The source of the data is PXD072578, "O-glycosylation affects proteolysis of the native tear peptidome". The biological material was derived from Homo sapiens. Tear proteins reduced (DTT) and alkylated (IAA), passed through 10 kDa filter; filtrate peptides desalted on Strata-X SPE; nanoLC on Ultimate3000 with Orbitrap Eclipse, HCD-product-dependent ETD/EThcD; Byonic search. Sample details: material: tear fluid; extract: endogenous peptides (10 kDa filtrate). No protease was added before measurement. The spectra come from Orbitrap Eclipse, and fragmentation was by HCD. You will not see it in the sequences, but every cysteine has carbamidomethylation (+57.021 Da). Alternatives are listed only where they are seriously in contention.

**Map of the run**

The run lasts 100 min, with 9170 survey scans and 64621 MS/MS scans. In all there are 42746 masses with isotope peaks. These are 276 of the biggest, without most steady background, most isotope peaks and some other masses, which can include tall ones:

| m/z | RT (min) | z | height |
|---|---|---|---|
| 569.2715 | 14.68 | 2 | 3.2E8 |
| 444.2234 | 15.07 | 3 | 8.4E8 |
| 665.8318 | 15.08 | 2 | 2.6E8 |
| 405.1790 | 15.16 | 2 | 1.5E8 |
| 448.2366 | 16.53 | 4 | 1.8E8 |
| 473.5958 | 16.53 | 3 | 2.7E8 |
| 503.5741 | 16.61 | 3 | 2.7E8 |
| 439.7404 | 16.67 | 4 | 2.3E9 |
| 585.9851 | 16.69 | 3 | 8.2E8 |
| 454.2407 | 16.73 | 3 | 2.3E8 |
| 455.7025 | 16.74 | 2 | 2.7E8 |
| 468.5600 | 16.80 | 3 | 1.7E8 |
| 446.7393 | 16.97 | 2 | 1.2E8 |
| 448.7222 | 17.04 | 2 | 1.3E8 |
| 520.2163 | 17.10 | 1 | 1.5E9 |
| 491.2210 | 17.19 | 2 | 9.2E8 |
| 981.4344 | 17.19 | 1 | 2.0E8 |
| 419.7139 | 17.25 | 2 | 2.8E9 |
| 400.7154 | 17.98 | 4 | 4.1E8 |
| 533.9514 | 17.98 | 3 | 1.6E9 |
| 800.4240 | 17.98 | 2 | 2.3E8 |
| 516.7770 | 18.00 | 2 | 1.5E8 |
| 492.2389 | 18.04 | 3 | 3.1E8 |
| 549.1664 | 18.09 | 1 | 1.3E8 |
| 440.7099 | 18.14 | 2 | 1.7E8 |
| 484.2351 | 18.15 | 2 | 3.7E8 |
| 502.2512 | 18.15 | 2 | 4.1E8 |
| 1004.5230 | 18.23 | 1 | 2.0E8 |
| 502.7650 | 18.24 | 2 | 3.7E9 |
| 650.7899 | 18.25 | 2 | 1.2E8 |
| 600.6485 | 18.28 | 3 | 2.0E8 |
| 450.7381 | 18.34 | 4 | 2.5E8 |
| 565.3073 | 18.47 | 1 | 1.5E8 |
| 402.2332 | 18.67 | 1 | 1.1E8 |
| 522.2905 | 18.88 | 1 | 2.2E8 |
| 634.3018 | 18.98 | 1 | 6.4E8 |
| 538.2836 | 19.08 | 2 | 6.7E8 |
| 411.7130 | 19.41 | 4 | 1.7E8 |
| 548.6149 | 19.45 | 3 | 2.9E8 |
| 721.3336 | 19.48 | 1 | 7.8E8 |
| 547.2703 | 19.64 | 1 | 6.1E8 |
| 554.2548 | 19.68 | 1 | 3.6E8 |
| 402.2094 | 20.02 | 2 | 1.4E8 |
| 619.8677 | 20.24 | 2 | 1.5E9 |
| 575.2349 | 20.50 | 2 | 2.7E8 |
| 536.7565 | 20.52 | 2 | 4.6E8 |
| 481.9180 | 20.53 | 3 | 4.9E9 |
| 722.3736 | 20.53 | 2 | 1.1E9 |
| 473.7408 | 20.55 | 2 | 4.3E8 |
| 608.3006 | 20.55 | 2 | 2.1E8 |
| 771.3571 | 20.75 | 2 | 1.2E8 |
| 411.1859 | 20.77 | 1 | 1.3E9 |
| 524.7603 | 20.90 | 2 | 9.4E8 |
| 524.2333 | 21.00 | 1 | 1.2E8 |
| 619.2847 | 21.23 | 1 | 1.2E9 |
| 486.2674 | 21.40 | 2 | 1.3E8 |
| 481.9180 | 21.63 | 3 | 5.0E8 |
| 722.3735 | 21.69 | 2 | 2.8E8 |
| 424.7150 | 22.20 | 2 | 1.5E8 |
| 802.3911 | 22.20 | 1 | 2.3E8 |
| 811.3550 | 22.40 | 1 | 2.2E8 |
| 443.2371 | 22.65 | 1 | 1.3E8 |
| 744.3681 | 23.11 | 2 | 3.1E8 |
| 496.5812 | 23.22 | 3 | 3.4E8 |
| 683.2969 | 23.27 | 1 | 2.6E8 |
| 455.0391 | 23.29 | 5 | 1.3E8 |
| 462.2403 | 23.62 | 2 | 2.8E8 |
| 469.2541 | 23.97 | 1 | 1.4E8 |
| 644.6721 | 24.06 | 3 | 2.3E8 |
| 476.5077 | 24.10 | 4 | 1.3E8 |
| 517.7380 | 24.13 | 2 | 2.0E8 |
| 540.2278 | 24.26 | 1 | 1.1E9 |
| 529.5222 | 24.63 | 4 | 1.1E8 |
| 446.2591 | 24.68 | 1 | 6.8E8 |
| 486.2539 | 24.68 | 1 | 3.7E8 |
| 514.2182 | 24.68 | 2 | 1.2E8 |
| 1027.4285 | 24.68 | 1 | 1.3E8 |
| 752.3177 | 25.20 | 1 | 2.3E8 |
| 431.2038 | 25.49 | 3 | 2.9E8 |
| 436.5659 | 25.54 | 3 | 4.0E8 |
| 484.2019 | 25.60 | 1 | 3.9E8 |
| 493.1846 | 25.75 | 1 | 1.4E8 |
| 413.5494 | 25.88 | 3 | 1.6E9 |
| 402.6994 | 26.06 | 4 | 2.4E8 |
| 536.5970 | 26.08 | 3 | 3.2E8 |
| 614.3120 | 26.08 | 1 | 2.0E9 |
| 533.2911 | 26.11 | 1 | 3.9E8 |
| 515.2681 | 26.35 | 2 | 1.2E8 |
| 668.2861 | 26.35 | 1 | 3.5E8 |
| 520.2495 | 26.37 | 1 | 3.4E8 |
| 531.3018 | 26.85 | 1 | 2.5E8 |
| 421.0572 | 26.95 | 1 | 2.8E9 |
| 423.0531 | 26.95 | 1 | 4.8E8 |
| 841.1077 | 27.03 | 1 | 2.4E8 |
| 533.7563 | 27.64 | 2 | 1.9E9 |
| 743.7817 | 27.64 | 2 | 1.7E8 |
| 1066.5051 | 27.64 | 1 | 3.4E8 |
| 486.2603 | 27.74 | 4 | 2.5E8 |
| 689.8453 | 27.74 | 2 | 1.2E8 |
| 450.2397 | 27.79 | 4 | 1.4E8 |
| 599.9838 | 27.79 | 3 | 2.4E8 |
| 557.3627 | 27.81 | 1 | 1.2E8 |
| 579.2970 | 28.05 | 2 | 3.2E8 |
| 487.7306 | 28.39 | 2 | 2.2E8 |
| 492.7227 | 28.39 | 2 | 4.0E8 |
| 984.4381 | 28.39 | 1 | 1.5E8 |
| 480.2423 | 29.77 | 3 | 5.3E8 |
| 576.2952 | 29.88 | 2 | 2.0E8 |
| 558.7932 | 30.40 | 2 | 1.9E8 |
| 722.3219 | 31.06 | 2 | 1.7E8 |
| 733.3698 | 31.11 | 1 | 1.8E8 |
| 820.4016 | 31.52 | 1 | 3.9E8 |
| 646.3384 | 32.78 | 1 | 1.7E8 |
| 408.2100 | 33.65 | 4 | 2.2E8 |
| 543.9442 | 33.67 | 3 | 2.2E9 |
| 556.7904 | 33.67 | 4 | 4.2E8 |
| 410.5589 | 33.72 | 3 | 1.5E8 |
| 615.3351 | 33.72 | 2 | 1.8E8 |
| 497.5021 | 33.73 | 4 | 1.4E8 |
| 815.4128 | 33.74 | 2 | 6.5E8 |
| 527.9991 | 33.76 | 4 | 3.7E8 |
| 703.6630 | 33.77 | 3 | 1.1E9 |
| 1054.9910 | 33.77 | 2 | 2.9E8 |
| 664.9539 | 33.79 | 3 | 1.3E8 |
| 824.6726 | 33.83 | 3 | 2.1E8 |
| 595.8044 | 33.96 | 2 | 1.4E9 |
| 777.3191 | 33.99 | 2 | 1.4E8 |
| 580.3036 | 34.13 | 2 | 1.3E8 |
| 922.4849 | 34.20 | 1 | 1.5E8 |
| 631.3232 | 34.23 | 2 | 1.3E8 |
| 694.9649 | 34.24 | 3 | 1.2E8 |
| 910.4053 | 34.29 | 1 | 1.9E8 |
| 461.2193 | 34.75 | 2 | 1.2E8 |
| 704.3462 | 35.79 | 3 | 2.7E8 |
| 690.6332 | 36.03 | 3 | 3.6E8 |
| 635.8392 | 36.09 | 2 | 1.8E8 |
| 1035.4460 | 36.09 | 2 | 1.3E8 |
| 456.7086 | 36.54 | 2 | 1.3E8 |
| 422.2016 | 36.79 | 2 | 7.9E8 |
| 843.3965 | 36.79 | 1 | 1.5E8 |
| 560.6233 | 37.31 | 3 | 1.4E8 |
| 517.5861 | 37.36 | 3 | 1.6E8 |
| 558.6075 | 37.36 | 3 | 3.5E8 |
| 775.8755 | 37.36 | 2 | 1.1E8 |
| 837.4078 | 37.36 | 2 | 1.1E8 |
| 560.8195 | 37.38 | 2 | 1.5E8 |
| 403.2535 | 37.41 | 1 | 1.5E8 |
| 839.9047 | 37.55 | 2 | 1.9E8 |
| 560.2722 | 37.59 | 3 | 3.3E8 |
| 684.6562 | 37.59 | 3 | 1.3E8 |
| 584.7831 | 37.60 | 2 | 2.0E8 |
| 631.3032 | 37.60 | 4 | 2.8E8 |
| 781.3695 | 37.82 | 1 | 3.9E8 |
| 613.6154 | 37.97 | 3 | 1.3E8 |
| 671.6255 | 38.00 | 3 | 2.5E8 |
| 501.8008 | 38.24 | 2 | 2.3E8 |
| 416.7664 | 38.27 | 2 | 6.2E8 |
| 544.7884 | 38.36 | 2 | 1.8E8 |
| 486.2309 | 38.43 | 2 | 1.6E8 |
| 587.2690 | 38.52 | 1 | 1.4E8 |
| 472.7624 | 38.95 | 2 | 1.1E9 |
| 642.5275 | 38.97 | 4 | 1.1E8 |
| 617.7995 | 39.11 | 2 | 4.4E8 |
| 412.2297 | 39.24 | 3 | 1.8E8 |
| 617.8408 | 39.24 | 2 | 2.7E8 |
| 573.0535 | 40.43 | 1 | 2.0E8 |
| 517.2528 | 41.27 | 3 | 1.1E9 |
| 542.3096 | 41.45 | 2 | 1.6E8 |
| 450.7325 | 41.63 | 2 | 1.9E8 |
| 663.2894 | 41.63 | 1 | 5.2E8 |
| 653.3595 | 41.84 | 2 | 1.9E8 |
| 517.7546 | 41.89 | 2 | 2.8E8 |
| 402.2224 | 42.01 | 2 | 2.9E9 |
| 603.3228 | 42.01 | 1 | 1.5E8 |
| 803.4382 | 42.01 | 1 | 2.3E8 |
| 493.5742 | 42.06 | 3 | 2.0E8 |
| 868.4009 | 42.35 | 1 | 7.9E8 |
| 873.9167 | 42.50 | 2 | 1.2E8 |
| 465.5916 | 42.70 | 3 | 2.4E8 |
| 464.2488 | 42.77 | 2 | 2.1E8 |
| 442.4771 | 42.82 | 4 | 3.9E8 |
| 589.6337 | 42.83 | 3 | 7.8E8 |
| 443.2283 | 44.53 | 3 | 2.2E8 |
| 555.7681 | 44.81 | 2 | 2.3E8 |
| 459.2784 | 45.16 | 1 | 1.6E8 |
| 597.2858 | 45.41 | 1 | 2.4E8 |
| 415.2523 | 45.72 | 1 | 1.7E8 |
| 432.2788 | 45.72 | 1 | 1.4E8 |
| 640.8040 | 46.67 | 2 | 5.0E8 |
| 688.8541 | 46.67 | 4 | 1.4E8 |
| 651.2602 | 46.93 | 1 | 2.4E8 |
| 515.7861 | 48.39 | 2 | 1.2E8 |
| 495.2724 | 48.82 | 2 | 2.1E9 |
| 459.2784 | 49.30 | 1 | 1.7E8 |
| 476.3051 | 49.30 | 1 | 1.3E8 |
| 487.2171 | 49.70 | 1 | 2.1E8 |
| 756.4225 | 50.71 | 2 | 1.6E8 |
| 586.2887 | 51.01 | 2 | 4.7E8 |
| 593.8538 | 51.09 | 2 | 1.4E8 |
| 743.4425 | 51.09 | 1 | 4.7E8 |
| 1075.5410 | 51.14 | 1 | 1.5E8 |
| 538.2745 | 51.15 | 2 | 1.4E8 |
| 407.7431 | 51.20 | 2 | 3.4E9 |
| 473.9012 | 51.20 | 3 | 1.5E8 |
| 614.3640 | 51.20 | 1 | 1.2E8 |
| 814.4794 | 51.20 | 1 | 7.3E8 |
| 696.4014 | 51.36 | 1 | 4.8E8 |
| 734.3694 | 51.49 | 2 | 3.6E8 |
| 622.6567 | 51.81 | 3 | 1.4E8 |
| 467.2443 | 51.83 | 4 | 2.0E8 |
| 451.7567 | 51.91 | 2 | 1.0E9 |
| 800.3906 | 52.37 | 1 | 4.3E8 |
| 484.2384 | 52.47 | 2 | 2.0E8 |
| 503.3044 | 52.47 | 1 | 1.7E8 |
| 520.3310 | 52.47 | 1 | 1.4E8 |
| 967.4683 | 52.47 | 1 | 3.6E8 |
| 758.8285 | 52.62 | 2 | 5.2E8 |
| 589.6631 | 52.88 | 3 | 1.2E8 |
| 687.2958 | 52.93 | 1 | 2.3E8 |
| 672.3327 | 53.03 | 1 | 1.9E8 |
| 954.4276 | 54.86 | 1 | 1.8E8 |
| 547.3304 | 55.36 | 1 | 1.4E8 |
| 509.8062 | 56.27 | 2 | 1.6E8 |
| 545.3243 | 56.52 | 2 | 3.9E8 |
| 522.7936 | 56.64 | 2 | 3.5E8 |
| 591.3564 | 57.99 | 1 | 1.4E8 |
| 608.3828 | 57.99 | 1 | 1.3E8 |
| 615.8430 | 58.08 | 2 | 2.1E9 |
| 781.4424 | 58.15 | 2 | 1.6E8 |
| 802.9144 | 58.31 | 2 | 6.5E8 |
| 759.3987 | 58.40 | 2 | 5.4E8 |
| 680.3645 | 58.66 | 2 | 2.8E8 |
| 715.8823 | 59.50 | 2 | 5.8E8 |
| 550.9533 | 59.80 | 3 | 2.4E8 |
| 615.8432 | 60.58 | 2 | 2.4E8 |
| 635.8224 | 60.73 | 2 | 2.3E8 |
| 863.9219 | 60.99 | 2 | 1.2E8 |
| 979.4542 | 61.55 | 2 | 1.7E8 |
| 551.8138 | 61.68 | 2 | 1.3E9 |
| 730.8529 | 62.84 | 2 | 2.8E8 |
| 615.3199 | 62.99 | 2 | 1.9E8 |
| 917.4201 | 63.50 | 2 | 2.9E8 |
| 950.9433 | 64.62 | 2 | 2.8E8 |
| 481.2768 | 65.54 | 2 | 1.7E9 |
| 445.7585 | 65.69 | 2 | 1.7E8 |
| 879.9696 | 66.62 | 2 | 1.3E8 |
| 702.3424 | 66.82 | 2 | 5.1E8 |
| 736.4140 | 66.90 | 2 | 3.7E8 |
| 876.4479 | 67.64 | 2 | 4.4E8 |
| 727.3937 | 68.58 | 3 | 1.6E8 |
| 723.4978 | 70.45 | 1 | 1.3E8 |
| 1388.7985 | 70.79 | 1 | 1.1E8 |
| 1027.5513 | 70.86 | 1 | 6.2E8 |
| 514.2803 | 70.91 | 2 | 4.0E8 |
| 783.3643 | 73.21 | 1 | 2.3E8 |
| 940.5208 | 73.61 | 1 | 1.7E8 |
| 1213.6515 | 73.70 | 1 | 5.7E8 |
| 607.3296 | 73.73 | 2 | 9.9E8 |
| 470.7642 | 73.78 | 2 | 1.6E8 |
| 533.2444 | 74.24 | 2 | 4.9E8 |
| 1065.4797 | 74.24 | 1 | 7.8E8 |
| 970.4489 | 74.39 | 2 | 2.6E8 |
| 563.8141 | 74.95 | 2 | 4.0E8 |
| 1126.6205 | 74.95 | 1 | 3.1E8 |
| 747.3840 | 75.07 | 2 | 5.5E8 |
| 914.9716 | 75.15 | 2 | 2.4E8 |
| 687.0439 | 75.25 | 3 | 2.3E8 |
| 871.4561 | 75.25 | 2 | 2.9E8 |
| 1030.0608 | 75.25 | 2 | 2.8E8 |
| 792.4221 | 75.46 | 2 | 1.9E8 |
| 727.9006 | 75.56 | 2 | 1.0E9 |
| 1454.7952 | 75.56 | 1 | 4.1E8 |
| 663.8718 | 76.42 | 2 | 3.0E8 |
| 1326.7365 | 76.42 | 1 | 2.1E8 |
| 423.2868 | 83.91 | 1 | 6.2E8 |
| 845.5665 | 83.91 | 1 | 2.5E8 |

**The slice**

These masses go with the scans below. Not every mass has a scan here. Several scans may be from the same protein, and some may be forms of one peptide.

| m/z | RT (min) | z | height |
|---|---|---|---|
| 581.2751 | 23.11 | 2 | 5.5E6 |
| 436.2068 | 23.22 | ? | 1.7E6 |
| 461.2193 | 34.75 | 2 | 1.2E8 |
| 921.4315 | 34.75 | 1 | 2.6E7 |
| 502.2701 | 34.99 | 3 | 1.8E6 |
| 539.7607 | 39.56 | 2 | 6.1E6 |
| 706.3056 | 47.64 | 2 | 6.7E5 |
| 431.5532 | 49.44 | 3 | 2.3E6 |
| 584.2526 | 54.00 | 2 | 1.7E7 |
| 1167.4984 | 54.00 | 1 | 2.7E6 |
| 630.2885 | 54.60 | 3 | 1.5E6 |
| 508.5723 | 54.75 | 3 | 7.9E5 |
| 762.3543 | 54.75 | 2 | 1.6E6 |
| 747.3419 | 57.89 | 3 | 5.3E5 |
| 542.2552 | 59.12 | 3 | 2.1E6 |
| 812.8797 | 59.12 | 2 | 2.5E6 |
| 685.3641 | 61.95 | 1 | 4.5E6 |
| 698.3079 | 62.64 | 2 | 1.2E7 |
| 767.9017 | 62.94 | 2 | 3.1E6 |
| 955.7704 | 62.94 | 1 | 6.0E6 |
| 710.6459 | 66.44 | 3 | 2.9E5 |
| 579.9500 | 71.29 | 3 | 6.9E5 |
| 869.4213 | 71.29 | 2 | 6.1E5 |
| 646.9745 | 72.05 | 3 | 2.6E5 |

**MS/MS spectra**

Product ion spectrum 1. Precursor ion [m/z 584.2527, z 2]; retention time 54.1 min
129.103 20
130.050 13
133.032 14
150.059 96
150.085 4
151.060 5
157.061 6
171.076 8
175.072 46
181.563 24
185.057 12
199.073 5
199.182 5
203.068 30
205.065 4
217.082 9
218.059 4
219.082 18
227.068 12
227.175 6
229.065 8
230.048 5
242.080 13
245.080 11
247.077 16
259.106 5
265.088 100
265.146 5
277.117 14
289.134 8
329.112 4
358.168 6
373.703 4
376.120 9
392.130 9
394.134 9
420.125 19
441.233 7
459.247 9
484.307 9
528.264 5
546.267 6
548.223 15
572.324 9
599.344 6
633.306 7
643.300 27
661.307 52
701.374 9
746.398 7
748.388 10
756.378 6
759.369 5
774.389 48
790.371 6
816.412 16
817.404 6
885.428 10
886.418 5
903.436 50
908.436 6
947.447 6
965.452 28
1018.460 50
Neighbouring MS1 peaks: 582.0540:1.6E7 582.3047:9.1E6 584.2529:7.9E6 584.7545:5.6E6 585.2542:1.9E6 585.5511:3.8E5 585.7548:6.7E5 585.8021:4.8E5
Putative peptide: DSGCKLLEDM
Est. probability: 99%
Protein: Mammaglobin-B (SCGB2A1, O75556)
Labelled peaks: 150.06 y1, 265.09 y2, 394.13 y3, 748.39 y6, 908.44 y7, 965.45 y8, 203.07 b2, 420.13 b4, 548.22 b5, 661.31 b6, 774.39 b7, 903.44 b8, 1018.46 b9, 247.08 y2-18, 376.12 y3-18, 947.45 y8-18, 185.06 b2-18, 242.08 b3-18, 643.30 b6-18, 756.38 b7-18, 885.43 b8-18, 886.42 b8-17, 175.07 a2, 392.13 a4, 633.31 a6, 746.40 a7, 217.08 int. ED-28, 227.07 int. ED-18, 245.08 int. ED, 289.13 int. CK, 358.17 int. LED, 459.25 int. GCKL

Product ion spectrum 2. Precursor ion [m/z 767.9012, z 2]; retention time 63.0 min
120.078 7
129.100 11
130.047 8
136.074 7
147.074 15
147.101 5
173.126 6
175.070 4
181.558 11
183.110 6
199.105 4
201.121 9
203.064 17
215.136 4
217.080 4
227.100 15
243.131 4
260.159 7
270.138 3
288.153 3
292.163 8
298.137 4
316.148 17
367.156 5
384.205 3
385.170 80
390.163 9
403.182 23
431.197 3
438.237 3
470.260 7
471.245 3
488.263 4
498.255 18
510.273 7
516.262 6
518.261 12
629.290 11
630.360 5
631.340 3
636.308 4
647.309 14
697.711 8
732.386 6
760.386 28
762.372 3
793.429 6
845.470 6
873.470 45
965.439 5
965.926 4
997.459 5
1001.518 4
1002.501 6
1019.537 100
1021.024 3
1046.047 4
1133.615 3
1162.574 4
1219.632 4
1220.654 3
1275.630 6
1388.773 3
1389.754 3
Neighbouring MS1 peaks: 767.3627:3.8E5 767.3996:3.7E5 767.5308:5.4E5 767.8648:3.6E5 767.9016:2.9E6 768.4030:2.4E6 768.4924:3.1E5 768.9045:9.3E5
Putative peptide: SDISIPEYKELLQ
Est. probability: 99%
Protein: Mammaglobin-B (SCGB2A1, O75556)
Labelled peaks: 147.07 y1, 260.16 y2, 793.43 y6, 1019.54 y8, 510.27 y8^2, 1219.63 y10, 203.06 b2, 316.15 b3, 403.18 b4, 516.26 b5, 1162.57 b10, 1275.63 b11, 130.05 y1-17, 243.13 y2-17, 1001.52 y8-18, 1002.50 y8-17, 298.14 b3-18, 385.17 b4-18, 498.26 b5-18, 175.07 a2, 288.15 a3, 173.13 int. IS-28, 183.11 int. IS-18, 199.11 int. PE-28, 201.12 int. IS, 227.10 int. PE, 292.16 int. YK, 390.16 int. PEY, 518.26 int. PEYK, 760.39 int. PEYKEL, 136.07 Imm-Y

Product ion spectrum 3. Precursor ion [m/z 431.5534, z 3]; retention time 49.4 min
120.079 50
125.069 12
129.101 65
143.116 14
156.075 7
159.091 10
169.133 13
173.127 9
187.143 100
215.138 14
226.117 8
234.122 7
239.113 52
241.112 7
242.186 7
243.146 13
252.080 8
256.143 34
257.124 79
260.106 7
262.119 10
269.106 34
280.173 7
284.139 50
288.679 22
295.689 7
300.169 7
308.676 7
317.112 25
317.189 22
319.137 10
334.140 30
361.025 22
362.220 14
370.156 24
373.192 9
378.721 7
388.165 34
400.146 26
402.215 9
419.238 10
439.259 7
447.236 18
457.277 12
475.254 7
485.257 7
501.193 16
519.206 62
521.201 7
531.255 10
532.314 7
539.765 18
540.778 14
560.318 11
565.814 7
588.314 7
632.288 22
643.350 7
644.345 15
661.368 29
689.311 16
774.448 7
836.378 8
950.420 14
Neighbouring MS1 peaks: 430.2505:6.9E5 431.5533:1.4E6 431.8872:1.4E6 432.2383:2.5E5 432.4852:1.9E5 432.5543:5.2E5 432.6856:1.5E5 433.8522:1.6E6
Putative peptide: TLKNFGLMMHT
Est. probability: 99%
Protein: Mammaglobin-B (SCGB2A1, O75556)
Labelled peaks: 257.12 y2, 388.17 y3, 519.21 y4, 260.11 y4^2, 632.29 y5, 689.31 y6, 836.38 y7, 950.42 y8, 539.77 y9^2, 215.14 b2, 457.28 b4, 661.37 b6, 774.45 b7, 239.11 y2-18, 370.16 y3-18, 501.19 y4-18, 531.26 y9-17^2, 439.26 b4-18, 643.35 b6-18, 644.35 b6-17, 378.72 b7-18^2, 187.14 a2, 234.12 int. NF-28, 241.11 int. MH-28, 242.19 int. LK, 243.15 int. KN, 262.12 int. NF, 269.11 int. MH, 319.14 int. NFG, 400.15 int. MMH, 447.24 int. KNFG, 120.08 Imm-F

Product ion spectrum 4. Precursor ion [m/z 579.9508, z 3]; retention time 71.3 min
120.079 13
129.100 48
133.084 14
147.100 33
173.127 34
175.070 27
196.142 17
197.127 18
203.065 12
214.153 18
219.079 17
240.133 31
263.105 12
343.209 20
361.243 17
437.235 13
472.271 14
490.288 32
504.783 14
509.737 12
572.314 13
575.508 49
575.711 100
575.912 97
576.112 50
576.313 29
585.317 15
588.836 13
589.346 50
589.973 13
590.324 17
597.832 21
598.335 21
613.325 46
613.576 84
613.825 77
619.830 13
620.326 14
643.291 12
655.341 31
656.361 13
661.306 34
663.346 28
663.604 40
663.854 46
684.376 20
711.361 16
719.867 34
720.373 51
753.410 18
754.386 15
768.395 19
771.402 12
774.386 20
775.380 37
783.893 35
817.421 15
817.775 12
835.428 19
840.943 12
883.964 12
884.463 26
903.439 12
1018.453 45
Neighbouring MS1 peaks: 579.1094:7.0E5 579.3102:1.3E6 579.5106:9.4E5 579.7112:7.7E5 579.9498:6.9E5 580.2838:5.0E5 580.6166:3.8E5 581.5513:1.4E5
Against scan 1, this peptide measures about 570.34 Da heavier. Recurring here: scan 1's b2, b6, b7, b8 and b9. Moved by the same mass: that scan's y2 to 835.43 (y7 here).
Putative peptide: DSGCKLLEDMVEKTI
Est. probability: 99%
Protein: Mammaglobin-B (SCGB2A1, O75556)
Labelled peaks: 361.24 y3, 490.29 y4, 589.35 y5, 835.43 y7, 768.40 y13^2, 203.07 b2, 661.31 b6, 774.39 b7, 903.44 b8, 1018.45 b9, 509.74 b9^2, 472.27 y4-18, 817.42 y7-18, 643.29 b6-18, 175.07 a2

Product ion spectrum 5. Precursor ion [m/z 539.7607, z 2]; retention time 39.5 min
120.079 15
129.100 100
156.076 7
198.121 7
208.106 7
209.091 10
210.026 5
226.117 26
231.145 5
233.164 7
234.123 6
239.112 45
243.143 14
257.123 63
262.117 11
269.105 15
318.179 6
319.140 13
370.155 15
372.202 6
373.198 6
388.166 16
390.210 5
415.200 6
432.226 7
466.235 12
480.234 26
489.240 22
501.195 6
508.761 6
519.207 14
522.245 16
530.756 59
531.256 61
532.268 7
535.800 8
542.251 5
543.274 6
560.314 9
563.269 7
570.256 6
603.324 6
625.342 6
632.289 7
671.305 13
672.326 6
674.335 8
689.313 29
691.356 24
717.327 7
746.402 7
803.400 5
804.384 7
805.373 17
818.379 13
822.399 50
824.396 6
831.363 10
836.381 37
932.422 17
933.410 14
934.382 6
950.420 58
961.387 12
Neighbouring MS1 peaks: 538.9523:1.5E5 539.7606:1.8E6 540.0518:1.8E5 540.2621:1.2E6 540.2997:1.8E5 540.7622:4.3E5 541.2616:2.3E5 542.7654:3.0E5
Compared with scan 3, this peptide measures about 214.13 Da lighter. The peaks in common include scan 3's y2, y3, y4, y5, y6, y7 and y8. Shifted by that mass: scan 3's b4 to 243.14 (b2 here), b7 to 560.31 (b5 here).
Putative peptide: KNFGLMMHT
Est. probability: 99%
Protein: Mammaglobin-B (SCGB2A1, O75556)
Labelled peaks: 257.12 y2, 388.17 y3, 519.21 y4, 632.29 y5, 689.31 y6, 836.38 y7, 950.42 y8, 243.14 b2, 390.21 b3, 560.31 b5, 691.36 b6, 822.40 b7, 480.23 b8^2, 239.11 y2-18, 370.16 y3-18, 501.20 y4-18, 671.31 y6-18, 818.38 y7-18, 932.42 y8-18, 933.41 y8-17, 226.12 b2-17, 372.20 b3-18, 674.34 b6-17, 804.38 b7-18, 805.37 b7-17, 530.76 prec-18^2, 531.26 prec-17^2, 234.12 int. NF-28, 262.12 int. NF, 269.11 int. MH, 318.18 int. FGL, 319.14 int. NFG, 432.23 int. NFGL, 120.08 Imm-F

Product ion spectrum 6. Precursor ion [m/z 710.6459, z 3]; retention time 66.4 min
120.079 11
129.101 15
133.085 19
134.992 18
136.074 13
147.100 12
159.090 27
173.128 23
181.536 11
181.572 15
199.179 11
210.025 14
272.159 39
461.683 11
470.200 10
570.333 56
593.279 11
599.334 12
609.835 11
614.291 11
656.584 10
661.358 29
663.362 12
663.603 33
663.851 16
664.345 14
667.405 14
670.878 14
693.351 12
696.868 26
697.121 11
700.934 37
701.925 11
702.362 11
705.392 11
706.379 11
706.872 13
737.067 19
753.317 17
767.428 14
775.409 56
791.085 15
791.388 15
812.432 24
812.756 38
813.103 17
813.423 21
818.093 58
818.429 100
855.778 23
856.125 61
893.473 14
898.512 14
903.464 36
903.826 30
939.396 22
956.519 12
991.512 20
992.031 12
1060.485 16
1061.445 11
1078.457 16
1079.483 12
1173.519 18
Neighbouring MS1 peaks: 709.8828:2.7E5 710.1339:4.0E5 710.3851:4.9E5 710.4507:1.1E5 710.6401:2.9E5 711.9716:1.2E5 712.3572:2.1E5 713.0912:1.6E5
Putative peptide: LMMHTVYDSIWCNMKSN
Est. probability: 90%
Protein: Mammaglobin-B (SCGB2A1, O75556)
Labelled peaks: 593.28 y5, 753.32 y6, 939.40 y7, 470.20 y7^2, 614.29 b5, 461.68 y7-17^2, 1060.49 b9-18

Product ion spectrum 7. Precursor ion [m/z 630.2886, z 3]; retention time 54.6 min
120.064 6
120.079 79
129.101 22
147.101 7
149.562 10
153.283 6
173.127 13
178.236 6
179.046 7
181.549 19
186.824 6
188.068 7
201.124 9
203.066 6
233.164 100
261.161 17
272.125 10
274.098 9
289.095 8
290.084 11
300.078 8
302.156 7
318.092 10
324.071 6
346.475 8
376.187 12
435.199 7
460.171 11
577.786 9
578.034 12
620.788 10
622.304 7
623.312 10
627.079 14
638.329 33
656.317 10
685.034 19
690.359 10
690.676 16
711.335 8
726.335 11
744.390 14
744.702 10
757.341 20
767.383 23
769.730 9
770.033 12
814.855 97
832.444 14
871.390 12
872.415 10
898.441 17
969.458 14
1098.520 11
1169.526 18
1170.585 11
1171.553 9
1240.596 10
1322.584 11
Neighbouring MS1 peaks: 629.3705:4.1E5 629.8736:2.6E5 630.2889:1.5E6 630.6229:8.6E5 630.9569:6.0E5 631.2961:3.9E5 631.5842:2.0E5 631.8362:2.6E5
Putative peptide: FIDSDAAAEAMGKFKQC
Est. probability: 99%
Protein: Mammaglobin-B (SCGB2A1, O75556)
Labelled peaks: 179.05 y1, 435.20 y3, 767.38 y6, 898.44 y7, 969.46 y8, 1098.52 y9, 1169.53 y10, 1240.60 y11, 620.79 y11^2, 656.32 y12^2, 757.34 y14^2, 814.86 y15^2, 871.39 y16^2, 261.16 b2, 376.19 b3, 289.10 y2-18, 290.08 y2-17, 233.16 a2, 203.07 int. DS, 272.13 int. AAE, 318.09 int. DSD, 120.08 Imm-F

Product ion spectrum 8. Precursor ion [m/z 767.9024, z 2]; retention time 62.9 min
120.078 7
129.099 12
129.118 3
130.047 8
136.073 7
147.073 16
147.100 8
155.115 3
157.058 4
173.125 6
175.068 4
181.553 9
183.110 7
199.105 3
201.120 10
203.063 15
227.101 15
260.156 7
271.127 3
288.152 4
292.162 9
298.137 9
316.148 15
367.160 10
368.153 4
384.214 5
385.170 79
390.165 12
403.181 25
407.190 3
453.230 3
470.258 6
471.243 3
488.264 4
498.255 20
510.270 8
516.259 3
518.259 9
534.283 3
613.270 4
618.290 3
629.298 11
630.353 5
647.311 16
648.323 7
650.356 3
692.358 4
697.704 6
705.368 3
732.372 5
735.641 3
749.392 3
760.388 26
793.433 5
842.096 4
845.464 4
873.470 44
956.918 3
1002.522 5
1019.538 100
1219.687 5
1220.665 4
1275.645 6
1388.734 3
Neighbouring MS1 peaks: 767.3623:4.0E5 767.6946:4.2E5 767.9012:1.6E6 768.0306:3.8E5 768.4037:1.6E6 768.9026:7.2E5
The same precursor as scan 2 and at about the same time. Shared peaks include scan 2's b4, b5, b11, y1, y2, y6, y8 and y8^2.
Putative peptide: SDISIPEYKELLQ
Est. probability: 99%
Protein: Mammaglobin-B (SCGB2A1, O75556)
Labelled peaks: 147.07 y1, 260.16 y2, 793.43 y6, 1019.54 y8, 510.27 y8^2, 203.06 b2, 316.15 b3, 403.18 b4, 516.26 b5, 1275.65 b11, 1388.73 b12, 130.05 y1-17, 453.23 y7-17^2, 1002.52 y8-17, 298.14 b3-18, 385.17 b4-18, 498.26 b5-18, 175.07 a2, 288.15 a3, 488.26 a5, 173.13 int. IS-28, 183.11 int. IS-18, 199.11 int. PE-28, 201.12 int. IS, 227.10 int. PE, 292.16 int. YK, 390.17 int. PEY, 518.26 int. PEYK, 136.07 Imm-Y

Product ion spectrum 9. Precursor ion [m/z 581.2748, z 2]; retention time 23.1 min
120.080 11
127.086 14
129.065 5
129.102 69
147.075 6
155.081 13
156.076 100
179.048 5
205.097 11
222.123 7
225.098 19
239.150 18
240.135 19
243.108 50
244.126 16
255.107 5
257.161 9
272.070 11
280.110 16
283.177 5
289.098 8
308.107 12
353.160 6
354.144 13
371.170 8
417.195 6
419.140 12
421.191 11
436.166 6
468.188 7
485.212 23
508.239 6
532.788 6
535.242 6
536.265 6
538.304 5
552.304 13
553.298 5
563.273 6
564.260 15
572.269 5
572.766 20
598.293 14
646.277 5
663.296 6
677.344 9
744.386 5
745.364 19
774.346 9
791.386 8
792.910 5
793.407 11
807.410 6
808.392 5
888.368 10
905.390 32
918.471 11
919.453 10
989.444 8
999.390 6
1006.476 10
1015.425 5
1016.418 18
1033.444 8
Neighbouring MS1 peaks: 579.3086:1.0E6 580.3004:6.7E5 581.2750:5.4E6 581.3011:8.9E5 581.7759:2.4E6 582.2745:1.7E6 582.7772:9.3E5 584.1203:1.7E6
Putative peptide: KQCFLNQSH
Est. probability: 99%
Protein: Mammaglobin-B (SCGB2A1, O75556)
Labelled peaks: 156.08 y1, 243.11 y2, 371.17 y3, 485.21 y4, 598.29 y5, 745.36 y6, 905.39 y7, 1033.44 y8, 257.16 b2, 417.20 b3, 564.26 b4, 677.34 b5, 791.39 b6, 919.45 b7, 1006.48 b8, 225.10 y2-18, 353.16 y3-18, 354.14 y3-17, 468.19 y4-17, 888.37 y7-17, 1016.42 y8-17, 239.15 b2-18, 240.14 b2-17, 989.44 b8-17, 536.27 a4, 572.27 prec-18^2, 572.77 prec-17^2, 280.11 int. CF-28, 289.10 int. QC, 308.11 int. CF, 421.19 int. CFL, 436.17 int. QCF, 120.08 Imm-F

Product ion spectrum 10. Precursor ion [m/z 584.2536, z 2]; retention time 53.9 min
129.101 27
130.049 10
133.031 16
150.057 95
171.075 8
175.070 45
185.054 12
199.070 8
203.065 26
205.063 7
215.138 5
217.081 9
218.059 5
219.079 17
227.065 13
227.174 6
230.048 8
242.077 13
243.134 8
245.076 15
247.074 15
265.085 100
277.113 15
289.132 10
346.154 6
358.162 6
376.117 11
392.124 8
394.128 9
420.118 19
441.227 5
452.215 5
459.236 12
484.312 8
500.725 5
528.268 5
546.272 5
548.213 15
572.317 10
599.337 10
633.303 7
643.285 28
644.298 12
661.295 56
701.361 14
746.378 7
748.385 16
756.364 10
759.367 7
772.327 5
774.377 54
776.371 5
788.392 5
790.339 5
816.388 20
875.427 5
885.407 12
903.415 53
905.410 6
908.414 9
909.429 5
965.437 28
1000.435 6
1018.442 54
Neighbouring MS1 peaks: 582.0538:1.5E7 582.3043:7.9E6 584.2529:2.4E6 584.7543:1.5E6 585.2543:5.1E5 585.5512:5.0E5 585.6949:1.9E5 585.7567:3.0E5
The same precursor as scan 1 and at about the same time. Shared peaks include that scan's b7, b8, b9, y1, y2, y3, y6 and y8.
Putative peptide: DSGCKLLEDM
Est. probability: 99%
Protein: Mammaglobin-B (SCGB2A1, O75556)
Labelled peaks: 150.06 y1, 265.09 y2, 394.13 y3, 748.39 y6, 908.41 y7, 965.44 y8, 203.07 b2, 420.12 b4, 548.21 b5, 661.30 b6, 774.38 b7, 903.42 b8, 452.22 b8^2, 1018.44 b9, 247.07 y2-18, 376.12 y3-18, 185.05 b2-18, 242.08 b3-18, 643.29 b6-18, 756.36 b7-18, 885.41 b8-18, 1000.44 b9-18, 500.73 b9-18^2, 175.07 a2, 392.12 a4, 633.30 a6, 746.38 a7, 875.43 a8, 215.14 int. LE-28, 217.08 int. ED-28, 218.06 int. GC, 227.07 int. ED-18, 227.17 int. LL, 243.13 int. LE, 245.08 int. ED, 289.13 int. CK, 346.15 int. GCK, 358.16 int. LED, 459.24 int. GCKL, 484.31 int. KLLE

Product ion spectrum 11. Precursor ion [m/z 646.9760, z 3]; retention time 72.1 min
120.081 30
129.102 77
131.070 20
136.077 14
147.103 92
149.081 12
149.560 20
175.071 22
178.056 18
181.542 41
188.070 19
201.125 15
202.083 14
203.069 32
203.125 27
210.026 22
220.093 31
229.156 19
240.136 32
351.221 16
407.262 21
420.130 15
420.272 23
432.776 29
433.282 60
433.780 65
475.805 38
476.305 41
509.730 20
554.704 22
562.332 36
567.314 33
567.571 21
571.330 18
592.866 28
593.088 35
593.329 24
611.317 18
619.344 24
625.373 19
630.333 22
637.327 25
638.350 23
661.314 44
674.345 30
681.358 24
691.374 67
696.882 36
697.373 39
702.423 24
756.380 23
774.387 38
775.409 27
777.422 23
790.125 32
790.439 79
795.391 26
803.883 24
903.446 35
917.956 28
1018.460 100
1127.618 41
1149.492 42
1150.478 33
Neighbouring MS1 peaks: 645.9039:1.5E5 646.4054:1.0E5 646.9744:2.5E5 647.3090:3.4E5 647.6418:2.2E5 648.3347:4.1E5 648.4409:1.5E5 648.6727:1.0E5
Compared with scan 4, the neutral mass is about 201.08 Da heavier. Shared peaks include scan 4's b2, b6, b7, b8, b9 and b9^2. Shifted by that mass: that scan's y3 to 562.33 (y5 here), y4 to 691.37 (y6 here), y5 to 790.44 (y7 here).
Putative peptide: DSGCKLLEDMVEKTINS
Est. probability: 90%
Protein: Mammaglobin-B (SCGB2A1, O75556)
Labelled peaks: 220.09 y2, 562.33 y5, 691.37 y6, 790.44 y7, 203.07 b2, 420.13 b4, 661.31 b6, 774.39 b7, 903.45 b8, 1018.46 b9, 509.73 b9^2, 1149.49 b10, 803.88 b14^2, 202.08 y2-18, 674.35 y6-17, 756.38 b7-18, 175.07 a2

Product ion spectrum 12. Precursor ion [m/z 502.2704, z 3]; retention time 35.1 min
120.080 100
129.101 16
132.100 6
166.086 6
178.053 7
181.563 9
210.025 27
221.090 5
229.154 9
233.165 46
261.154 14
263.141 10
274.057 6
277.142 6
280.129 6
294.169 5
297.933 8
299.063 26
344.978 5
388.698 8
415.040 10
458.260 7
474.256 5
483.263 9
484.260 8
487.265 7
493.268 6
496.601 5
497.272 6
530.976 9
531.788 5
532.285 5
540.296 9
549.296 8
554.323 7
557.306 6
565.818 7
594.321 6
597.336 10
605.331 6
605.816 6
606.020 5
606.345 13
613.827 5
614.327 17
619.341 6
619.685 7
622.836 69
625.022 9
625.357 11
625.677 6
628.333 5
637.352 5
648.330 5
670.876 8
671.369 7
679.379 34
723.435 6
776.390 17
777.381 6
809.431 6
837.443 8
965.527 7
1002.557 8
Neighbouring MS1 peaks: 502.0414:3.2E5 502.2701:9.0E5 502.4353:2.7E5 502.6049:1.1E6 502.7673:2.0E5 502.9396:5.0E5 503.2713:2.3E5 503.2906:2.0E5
Putative peptide: FLNQSHRTLKNF
Est. probability: 99%
Protein: Mammaglobin-B (SCGB2A1, O75556)
Labelled peaks: 166.09 y1, 280.13 y2, 261.15 y4^2, 458.26 y7^2, 1002.56 y8, 565.82 y9^2, 622.84 y10^2, 679.38 y11^2, 549.30 b9^2, 605.33 y5-17, 493.27 y8-17^2, 613.83 y10-18^2, 614.33 y10-17^2, 540.30 b9-18^2, 233.17 a2, 496.60 prec-17^3, 294.17 int. HR, 120.08 Imm-F

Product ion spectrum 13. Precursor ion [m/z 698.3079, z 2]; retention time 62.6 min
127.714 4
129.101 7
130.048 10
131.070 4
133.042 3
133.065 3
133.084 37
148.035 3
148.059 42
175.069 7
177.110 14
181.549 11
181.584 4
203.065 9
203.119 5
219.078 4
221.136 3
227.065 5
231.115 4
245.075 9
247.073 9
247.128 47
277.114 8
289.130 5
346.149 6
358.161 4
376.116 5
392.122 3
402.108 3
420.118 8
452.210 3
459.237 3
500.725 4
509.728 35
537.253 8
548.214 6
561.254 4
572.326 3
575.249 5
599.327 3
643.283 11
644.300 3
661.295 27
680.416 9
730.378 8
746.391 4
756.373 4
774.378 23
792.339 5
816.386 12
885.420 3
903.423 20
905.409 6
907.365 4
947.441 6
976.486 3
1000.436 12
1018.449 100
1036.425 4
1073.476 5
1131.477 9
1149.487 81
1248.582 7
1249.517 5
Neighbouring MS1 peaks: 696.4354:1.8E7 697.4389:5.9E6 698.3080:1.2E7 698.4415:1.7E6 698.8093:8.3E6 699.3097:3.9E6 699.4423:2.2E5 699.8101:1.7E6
Compared with scan 10, the neutral mass is about 228.11 Da heavier. Shared peaks include scan 10's b2, b4, b5, b6, b7, b8, b8^2 and b9.
Putative peptide: DSGCKLLEDMVE
Est. probability: 99%
Protein: Mammaglobin-B (SCGB2A1, O75556)
Labelled peaks: 148.06 y1, 247.13 y2, 203.07 b2, 420.12 b4, 548.21 b5, 661.30 b6, 774.38 b7, 903.42 b8, 452.21 b8^2, 1018.45 b9, 509.73 b9^2, 1149.49 b10, 575.25 b10^2, 130.05 y1-18, 402.11 b4-18, 643.28 b6-18, 756.37 b7-18, 885.42 b8-18, 1000.44 b9-18, 500.73 b9-18^2, 1131.48 b10-18, 175.07 a2, 392.12 a4, 203.12 int. MV-28, 219.08 int. DM-28, 227.07 int. ED-18, 231.12 int. MV, 245.08 int. ED, 247.07 int. DM, 289.13 int. CK, 358.16 int. LED, 376.12 int. EDM, 459.24 int. GCKL, 133.04 Imm-C(cam)

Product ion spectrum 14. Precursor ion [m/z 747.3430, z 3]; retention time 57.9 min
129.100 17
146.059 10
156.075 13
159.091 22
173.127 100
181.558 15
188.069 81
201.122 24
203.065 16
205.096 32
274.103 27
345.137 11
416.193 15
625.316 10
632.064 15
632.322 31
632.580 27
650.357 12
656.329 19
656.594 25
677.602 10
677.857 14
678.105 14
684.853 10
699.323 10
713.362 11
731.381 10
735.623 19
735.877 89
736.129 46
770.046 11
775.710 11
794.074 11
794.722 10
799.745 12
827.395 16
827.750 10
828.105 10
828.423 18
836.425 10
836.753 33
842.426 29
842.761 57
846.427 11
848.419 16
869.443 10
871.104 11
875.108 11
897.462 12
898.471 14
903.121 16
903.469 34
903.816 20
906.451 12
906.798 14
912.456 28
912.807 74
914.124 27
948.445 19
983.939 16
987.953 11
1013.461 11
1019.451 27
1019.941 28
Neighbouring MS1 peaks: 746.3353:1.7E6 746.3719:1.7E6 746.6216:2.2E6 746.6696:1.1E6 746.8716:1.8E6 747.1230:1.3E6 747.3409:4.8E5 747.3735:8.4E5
Putative peptide: SDAAAEAMGKFKQCFLNQSH
Est. probability: 90%
Protein: Mammaglobin-B (SCGB2A1, O75556)
Labelled peaks: 156.08 y1, 848.42 y14^2, 948.45 y16^2, 203.07 b2, 274.10 b3, 345.14 b4

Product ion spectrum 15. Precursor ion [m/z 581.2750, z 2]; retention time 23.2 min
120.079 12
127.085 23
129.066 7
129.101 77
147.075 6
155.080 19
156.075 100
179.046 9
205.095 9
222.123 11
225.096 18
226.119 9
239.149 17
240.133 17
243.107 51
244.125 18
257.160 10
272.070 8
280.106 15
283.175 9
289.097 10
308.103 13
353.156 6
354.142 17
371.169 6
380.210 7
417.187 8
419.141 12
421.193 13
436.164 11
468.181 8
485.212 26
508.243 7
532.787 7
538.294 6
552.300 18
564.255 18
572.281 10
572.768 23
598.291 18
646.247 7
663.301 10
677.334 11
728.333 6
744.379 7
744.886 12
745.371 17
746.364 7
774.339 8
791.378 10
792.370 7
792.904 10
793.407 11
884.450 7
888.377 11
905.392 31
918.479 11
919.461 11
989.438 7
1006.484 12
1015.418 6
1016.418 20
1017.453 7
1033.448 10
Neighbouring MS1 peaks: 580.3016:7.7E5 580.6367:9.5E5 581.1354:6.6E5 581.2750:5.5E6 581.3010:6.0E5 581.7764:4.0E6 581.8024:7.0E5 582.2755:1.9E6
The same precursor as scan 9 and at about the same time. The peaks in common include that scan's y1, y2, y3, y4, y5, y6, y7 and y8.
Putative peptide: KQCFLNQSH
Est. probability: 99%
Protein: Mammaglobin-B (SCGB2A1, O75556)
Labelled peaks: 156.08 y1, 243.11 y2, 371.17 y3, 485.21 y4, 598.29 y5, 745.37 y6, 905.39 y7, 1033.45 y8, 257.16 b2, 417.19 b3, 564.26 b4, 677.33 b5, 791.38 b6, 919.46 b7, 1006.48 b8, 225.10 y2-18, 353.16 y3-18, 354.14 y3-17, 468.18 y4-17, 728.33 y6-17, 888.38 y7-17, 1016.42 y8-17, 239.15 b2-18, 240.13 b2-17, 989.44 b8-17, 572.28 prec-18^2, 572.77 prec-17^2, 289.10 int. QC, 308.10 int. CF, 436.16 int. QCF, 120.08 Imm-F

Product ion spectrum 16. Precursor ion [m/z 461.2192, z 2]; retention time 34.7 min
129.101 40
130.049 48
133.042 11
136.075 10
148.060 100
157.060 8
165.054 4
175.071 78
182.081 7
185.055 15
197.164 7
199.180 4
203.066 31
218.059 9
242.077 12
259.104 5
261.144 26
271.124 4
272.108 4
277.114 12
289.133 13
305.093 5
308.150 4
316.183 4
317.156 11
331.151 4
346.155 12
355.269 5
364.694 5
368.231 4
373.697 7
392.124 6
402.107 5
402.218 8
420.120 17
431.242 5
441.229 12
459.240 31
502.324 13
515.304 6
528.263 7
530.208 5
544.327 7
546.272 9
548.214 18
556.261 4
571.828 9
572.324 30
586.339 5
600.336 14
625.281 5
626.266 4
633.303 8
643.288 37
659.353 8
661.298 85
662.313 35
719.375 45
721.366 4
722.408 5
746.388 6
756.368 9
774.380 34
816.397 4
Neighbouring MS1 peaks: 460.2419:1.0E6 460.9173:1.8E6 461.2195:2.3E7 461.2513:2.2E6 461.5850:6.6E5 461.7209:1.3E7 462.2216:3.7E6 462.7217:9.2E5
Against scan 1, the neutral mass is about 246.07 Da lighter. The peaks in common include scan 1's b2, b4, b5, b6 and b7. Shifted by that mass: that scan's y6 to 502.32 (y4 here), y8 to 719.38 (y6 here).
Putative peptide: DSGCKLLE
Est. probability: 95%
Protein: Mammaglobin-B (SCGB2A1, O75556)
Labelled peaks: 148.06 y1, 261.14 y2, 502.32 y4, 719.38 y6, 203.07 b2, 420.12 b4, 548.21 b5, 661.30 b6, 331.15 b6^2, 774.38 b7, 130.05 y1-18, 185.06 b2-18, 242.08 b3-18, 402.11 b4-18, 530.21 b5-18, 643.29 b6-18, 756.37 b7-18, 175.07 a2, 392.12 a4, 633.30 a6, 746.39 a7, 218.06 int. GC, 289.13 int. CK, 305.09 int. SGC, 346.16 int. GCK, 355.27 int. KLL, 402.22 int. CKL, 459.24 int. GCKL, 515.30 int. CKLL, 133.04 Imm-C(cam)

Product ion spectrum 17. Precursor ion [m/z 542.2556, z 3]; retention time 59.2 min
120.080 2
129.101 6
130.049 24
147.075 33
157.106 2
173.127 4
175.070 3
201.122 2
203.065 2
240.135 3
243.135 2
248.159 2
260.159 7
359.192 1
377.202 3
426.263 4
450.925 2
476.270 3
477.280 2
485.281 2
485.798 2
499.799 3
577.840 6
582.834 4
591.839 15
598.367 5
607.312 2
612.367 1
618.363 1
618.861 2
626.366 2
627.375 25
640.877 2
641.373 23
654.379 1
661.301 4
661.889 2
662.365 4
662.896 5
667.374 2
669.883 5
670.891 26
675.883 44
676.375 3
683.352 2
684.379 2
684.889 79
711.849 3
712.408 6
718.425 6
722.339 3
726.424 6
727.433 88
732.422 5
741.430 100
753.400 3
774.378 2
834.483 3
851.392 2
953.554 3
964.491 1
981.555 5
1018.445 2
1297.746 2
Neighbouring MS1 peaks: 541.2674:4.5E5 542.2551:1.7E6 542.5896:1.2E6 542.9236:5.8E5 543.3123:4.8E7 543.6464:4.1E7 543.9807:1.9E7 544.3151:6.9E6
Against scan 4, the neutral mass is about 113.09 Da lighter. Recurring here: scan 4's b2, b6, b7 and b9. Moved by the same mass, divided by the ion's charge: that scan's y3 to 248.16 (y2 here), y4 to 377.20 (y3 here), y5 to 476.27 (y4 here), y7 to 722.34 (y6 here), y13^2 to 711.85 (y12^2 here).
Putative peptide: DSGCKLLEDMVEKT
Est. probability: 90%
Protein: Mammaglobin-B (SCGB2A1, O75556)
Labelled peaks: 248.16 y2, 377.20 y3, 476.27 y4, 607.31 y5, 722.34 y6, 851.39 y7, 683.35 y11^2, 711.85 y12^2, 203.07 b2, 661.30 b6, 774.38 b7, 1018.45 b9, 359.19 y3-18, 175.07 a2

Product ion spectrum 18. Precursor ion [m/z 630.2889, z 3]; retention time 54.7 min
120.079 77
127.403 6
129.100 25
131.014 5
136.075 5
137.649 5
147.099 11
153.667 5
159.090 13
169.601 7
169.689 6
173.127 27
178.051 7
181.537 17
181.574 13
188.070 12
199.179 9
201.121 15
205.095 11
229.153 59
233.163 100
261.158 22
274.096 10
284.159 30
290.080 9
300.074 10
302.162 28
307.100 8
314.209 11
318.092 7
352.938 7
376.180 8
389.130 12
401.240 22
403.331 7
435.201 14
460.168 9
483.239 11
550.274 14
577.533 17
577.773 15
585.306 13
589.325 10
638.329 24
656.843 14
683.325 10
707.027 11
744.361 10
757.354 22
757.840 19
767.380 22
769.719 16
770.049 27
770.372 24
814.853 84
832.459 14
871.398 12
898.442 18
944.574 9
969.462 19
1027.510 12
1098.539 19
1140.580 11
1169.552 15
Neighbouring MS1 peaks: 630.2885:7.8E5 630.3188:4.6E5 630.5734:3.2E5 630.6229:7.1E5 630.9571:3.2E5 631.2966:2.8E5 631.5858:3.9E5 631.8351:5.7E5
Same precursor as scan 7 and at about the same time. The peaks in common include scan 7's y3, y6, y7, y8, y10, y14^2, y15^2 and y16^2.
Putative peptide: FIDSDAAAEAMGKFKQC
Est. probability: 99%
Protein: Mammaglobin-B (SCGB2A1, O75556)
Labelled peaks: 435.20 y3, 767.38 y6, 898.44 y7, 969.46 y8, 1169.55 y10, 757.35 y14^2, 814.85 y15^2, 871.40 y16^2, 261.16 b2, 376.18 b3, 290.08 y2-17, 233.16 a2, 318.09 int. DSD, 389.13 int. DSDA, 120.08 Imm-F

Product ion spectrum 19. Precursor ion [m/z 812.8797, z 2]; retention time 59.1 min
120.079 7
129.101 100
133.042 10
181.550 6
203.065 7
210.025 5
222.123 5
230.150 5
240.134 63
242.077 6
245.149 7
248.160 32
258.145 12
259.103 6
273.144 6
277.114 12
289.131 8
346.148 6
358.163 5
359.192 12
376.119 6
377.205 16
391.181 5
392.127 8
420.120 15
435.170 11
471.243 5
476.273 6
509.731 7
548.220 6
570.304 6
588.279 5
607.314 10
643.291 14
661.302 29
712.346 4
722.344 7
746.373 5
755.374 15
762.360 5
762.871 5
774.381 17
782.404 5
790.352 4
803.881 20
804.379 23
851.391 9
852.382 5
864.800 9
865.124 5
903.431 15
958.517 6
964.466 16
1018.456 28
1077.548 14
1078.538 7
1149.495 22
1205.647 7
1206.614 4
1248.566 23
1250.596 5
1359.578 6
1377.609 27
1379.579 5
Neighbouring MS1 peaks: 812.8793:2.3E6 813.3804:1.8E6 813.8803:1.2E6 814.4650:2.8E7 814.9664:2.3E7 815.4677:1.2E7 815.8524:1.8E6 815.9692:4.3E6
The same neutral mass as scan 17, in a different charge state and at about the same time. Shared peaks include scan 17's b7, b9, y2, y3, y4, y5, y6 and y7.
Putative peptide: DSGCKLLEDMVEKT
Est. probability: 99%
Protein: Mammaglobin-B (SCGB2A1, O75556)
Labelled peaks: 248.16 y2, 377.21 y3, 476.27 y4, 607.31 y5, 722.34 y6, 851.39 y7, 964.47 y8, 1077.55 y9, 1205.65 y10, 755.37 y13^2, 203.07 b2, 420.12 b4, 548.22 b5, 661.30 b6, 774.38 b7, 903.43 b8, 1018.46 b9, 509.73 b9^2, 1149.50 b10, 1248.57 b11, 1377.61 b12, 230.15 y2-18, 359.19 y3-18, 746.37 y13-18^2, 242.08 b3-18, 643.29 b6-18, 1359.58 b12-18, 392.13 a4, 803.88 prec-18^2, 804.38 prec-17^2, 240.13 int. EK-18, 258.15 int. EK, 358.16 int. LED, 376.12 int. EDM, 133.04 Imm-C(cam)

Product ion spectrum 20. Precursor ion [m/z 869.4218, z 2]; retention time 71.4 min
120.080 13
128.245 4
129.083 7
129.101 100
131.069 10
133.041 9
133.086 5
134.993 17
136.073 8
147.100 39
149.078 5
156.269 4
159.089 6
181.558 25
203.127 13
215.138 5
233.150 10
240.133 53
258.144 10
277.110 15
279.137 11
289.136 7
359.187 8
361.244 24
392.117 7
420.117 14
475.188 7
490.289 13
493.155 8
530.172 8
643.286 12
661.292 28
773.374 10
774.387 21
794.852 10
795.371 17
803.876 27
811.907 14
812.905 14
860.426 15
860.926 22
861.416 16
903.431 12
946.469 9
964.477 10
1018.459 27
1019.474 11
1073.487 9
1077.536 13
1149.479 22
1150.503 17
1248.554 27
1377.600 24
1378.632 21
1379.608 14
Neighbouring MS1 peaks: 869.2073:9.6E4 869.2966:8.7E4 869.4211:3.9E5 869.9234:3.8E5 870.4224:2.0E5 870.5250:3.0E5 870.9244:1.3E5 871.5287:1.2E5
Same neutral mass as scan 4, at another charge and at about the same time. Recurring here: that scan's b6, b7, b8, b9, y3 and y4.
Putative peptide: DSGCKLLEDMVEKTI
Est. probability: 99%
Protein: Mammaglobin-B (SCGB2A1, O75556)
Labelled peaks: 233.15 y2, 361.24 y3, 490.29 y4, 964.48 y8, 1077.54 y9, 811.91 y14^2, 420.12 b4, 661.29 b6, 774.39 b7, 903.43 b8, 1018.46 b9, 1149.48 b10, 1248.55 b11, 1377.60 b12, 803.88 b14^2, 215.14 y2-18, 946.47 y8-18, 643.29 b6-18, 795.37 b14-17^2, 860.43 prec-18^2, 860.93 prec-17^2, 240.13 int. EK-18, 258.14 int. EK, 475.19 int. EDMV

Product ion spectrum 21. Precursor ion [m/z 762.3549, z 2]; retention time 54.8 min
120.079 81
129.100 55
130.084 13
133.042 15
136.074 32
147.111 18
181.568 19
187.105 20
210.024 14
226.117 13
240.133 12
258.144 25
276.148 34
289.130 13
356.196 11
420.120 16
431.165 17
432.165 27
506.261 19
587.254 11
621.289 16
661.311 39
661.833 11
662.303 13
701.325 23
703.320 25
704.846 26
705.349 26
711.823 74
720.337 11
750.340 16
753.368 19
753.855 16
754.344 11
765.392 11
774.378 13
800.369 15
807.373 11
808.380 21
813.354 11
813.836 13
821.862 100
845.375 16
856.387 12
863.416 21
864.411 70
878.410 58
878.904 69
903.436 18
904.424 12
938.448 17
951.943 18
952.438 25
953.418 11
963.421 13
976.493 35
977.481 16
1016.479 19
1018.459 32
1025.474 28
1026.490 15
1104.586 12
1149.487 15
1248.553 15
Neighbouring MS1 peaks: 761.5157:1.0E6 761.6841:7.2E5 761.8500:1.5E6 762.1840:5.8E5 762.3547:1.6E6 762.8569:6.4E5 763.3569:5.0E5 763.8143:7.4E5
Relative to scan 19, this peptide measures about 101.05 Da lighter. The peaks in common include scan 19's b4, b7, b8, b9, b10 and b11. Moved by the same mass: scan 19's y2 to 147.11 (y1 here), y5 to 506.26 (y4 here), y6 to 621.29 (y5 here), y7 to 750.34 (y6 here), y8 to 863.42 (y7 here).
Putative peptide: DSGCKLLEDMVEK
Est. probability: 99%
Protein: Mammaglobin-B (SCGB2A1, O75556)
Labelled peaks: 147.11 y1, 506.26 y4, 621.29 y5, 750.34 y6, 863.42 y7, 976.49 y8, 1104.59 y9, 704.85 y12^2, 420.12 b4, 774.38 b7, 903.44 b8, 1018.46 b9, 1149.49 b10, 1248.55 b11, 129.10 y1-18, 130.08 y1-17, 258.14 y2-18, 753.86 prec-17^2, 133.04 Imm-C(cam), 705.35 y12^2 isotope

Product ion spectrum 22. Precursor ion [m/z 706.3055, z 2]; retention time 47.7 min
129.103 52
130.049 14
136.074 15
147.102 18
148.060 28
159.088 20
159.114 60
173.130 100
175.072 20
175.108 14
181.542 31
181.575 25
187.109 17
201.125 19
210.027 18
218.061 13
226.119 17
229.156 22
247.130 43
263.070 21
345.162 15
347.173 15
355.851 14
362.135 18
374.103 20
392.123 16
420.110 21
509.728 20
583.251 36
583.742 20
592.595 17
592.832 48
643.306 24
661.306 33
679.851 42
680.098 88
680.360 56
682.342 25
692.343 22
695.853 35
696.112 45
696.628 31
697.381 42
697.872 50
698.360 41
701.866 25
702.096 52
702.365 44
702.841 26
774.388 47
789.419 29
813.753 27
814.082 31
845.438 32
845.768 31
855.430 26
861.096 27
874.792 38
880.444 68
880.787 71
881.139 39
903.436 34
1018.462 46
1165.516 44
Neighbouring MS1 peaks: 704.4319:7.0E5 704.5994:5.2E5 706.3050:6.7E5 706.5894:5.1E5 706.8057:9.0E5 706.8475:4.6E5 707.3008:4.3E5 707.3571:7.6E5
Relative to scan 13, this peptide measures about 16.00 Da heavier. Recurring here: scan 13's b4, b6, b7, b8, b9, b9^2, y1 and y2. Shifted by that mass, divided by the ion's charge: scan 13's b10^2 to 583.25.
Putative peptide: DSGCKLLEDM[Oxidation]VE
Est. probability: 99%
Protein: Mammaglobin-B (SCGB2A1, O75556)
Labelled peaks: 148.06 y1, 247.13 y2, 420.11 b4, 661.31 b6, 774.39 b7, 903.44 b8, 1018.46 b9, 509.73 b9^2, 1165.52 b10, 583.25 b10^2, 130.05 y1-18, 175.07 a2, 392.12 a4

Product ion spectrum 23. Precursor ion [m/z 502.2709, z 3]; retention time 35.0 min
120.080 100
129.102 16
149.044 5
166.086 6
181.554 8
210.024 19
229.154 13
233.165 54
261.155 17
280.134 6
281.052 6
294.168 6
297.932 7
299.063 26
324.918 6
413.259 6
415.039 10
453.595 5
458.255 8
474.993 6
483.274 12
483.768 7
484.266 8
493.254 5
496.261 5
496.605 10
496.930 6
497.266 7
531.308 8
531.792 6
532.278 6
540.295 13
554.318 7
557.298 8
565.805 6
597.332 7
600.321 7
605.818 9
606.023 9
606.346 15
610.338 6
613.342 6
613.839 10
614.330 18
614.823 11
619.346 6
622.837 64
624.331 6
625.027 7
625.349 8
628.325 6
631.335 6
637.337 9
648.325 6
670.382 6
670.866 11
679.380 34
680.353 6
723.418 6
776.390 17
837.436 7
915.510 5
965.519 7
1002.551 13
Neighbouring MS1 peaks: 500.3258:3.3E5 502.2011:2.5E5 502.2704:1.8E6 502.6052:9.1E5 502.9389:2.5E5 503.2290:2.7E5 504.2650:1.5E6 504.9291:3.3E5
The same precursor as scan 12 and at about the same time. The peaks in common include that scan's y1, y2, y7^2, y8, y9^2, y10^2 and y11^2.
Putative peptide: FLNQSHRTLKNF
Est. probability: 99%
Protein: Mammaglobin-B (SCGB2A1, O75556)
Labelled peaks: 166.09 y1, 280.13 y2, 915.51 y7, 458.26 y7^2, 1002.55 y8, 565.81 y9^2, 622.84 y10^2, 679.38 y11^2, 261.16 b2, 613.34 b10^2, 557.30 y9-17^2, 670.87 y11-17^2, 540.30 b9-18^2, 233.17 a2, 496.26 prec-18^3, 496.61 prec-17^3, 294.17 int. HR, 120.08 Imm-F

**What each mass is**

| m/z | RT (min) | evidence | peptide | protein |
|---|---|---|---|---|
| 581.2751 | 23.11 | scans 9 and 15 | KQCFLNQSH | SCGB2A1 |
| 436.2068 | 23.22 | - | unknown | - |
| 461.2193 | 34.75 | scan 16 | DSGCKLLE | SCGB2A1 |
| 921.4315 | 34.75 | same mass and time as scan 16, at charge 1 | DSGCKLLE | SCGB2A1 |
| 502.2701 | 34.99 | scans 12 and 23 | FLNQSHRTLKNF | SCGB2A1 |
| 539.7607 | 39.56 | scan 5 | KNFGLMMHT | SCGB2A1 |
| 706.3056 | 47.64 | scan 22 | DSGCKLLEDM[Oxidation]VE | SCGB2A1 |
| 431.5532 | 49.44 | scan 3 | TLKNFGLMMHT | SCGB2A1 |
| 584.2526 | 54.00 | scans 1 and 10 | DSGCKLLEDM | SCGB2A1 |
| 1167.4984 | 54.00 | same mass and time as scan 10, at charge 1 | DSGCKLLEDM | SCGB2A1 |
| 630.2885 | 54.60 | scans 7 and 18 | FIDSDAAAEAMGKFKQC | SCGB2A1 |
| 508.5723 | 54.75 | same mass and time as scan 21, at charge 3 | DSGCKLLEDMVEK | SCGB2A1 |
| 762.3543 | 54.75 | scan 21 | DSGCKLLEDMVEK | SCGB2A1 |
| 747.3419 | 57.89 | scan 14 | SDAAAEAMGKFKQCFLNQSH | SCGB2A1 |
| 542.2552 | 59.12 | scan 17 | DSGCKLLEDMVEKT | SCGB2A1 |
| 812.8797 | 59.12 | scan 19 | DSGCKLLEDMVEKT | SCGB2A1 |
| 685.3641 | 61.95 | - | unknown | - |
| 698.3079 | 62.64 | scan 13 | DSGCKLLEDMVE | SCGB2A1 |
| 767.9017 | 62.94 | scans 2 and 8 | SDISIPEYKELLQ | SCGB2A1 |
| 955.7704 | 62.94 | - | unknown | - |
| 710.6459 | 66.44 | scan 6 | LMMHTVYDSIWCNMKSN | SCGB2A1 |
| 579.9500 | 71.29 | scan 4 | DSGCKLLEDMVEKTI | SCGB2A1 |
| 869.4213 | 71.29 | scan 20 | DSGCKLLEDMVEKTI | SCGB2A1 |
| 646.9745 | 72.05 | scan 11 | DSGCKLLEDMVEKTINS | SCGB2A1 |

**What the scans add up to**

- Scans 1, 2, 3, 4, 5, 6, 7, 8, 9, 10, 11, 12, 13, 14, 15, 16, 17, 18, 19, 20, 21, 22 and 23: 15 peptides of Mammaglobin-B (SCGB2A1, O75556). These scans cover residues 19-47 and 49-95 of its 95 residues.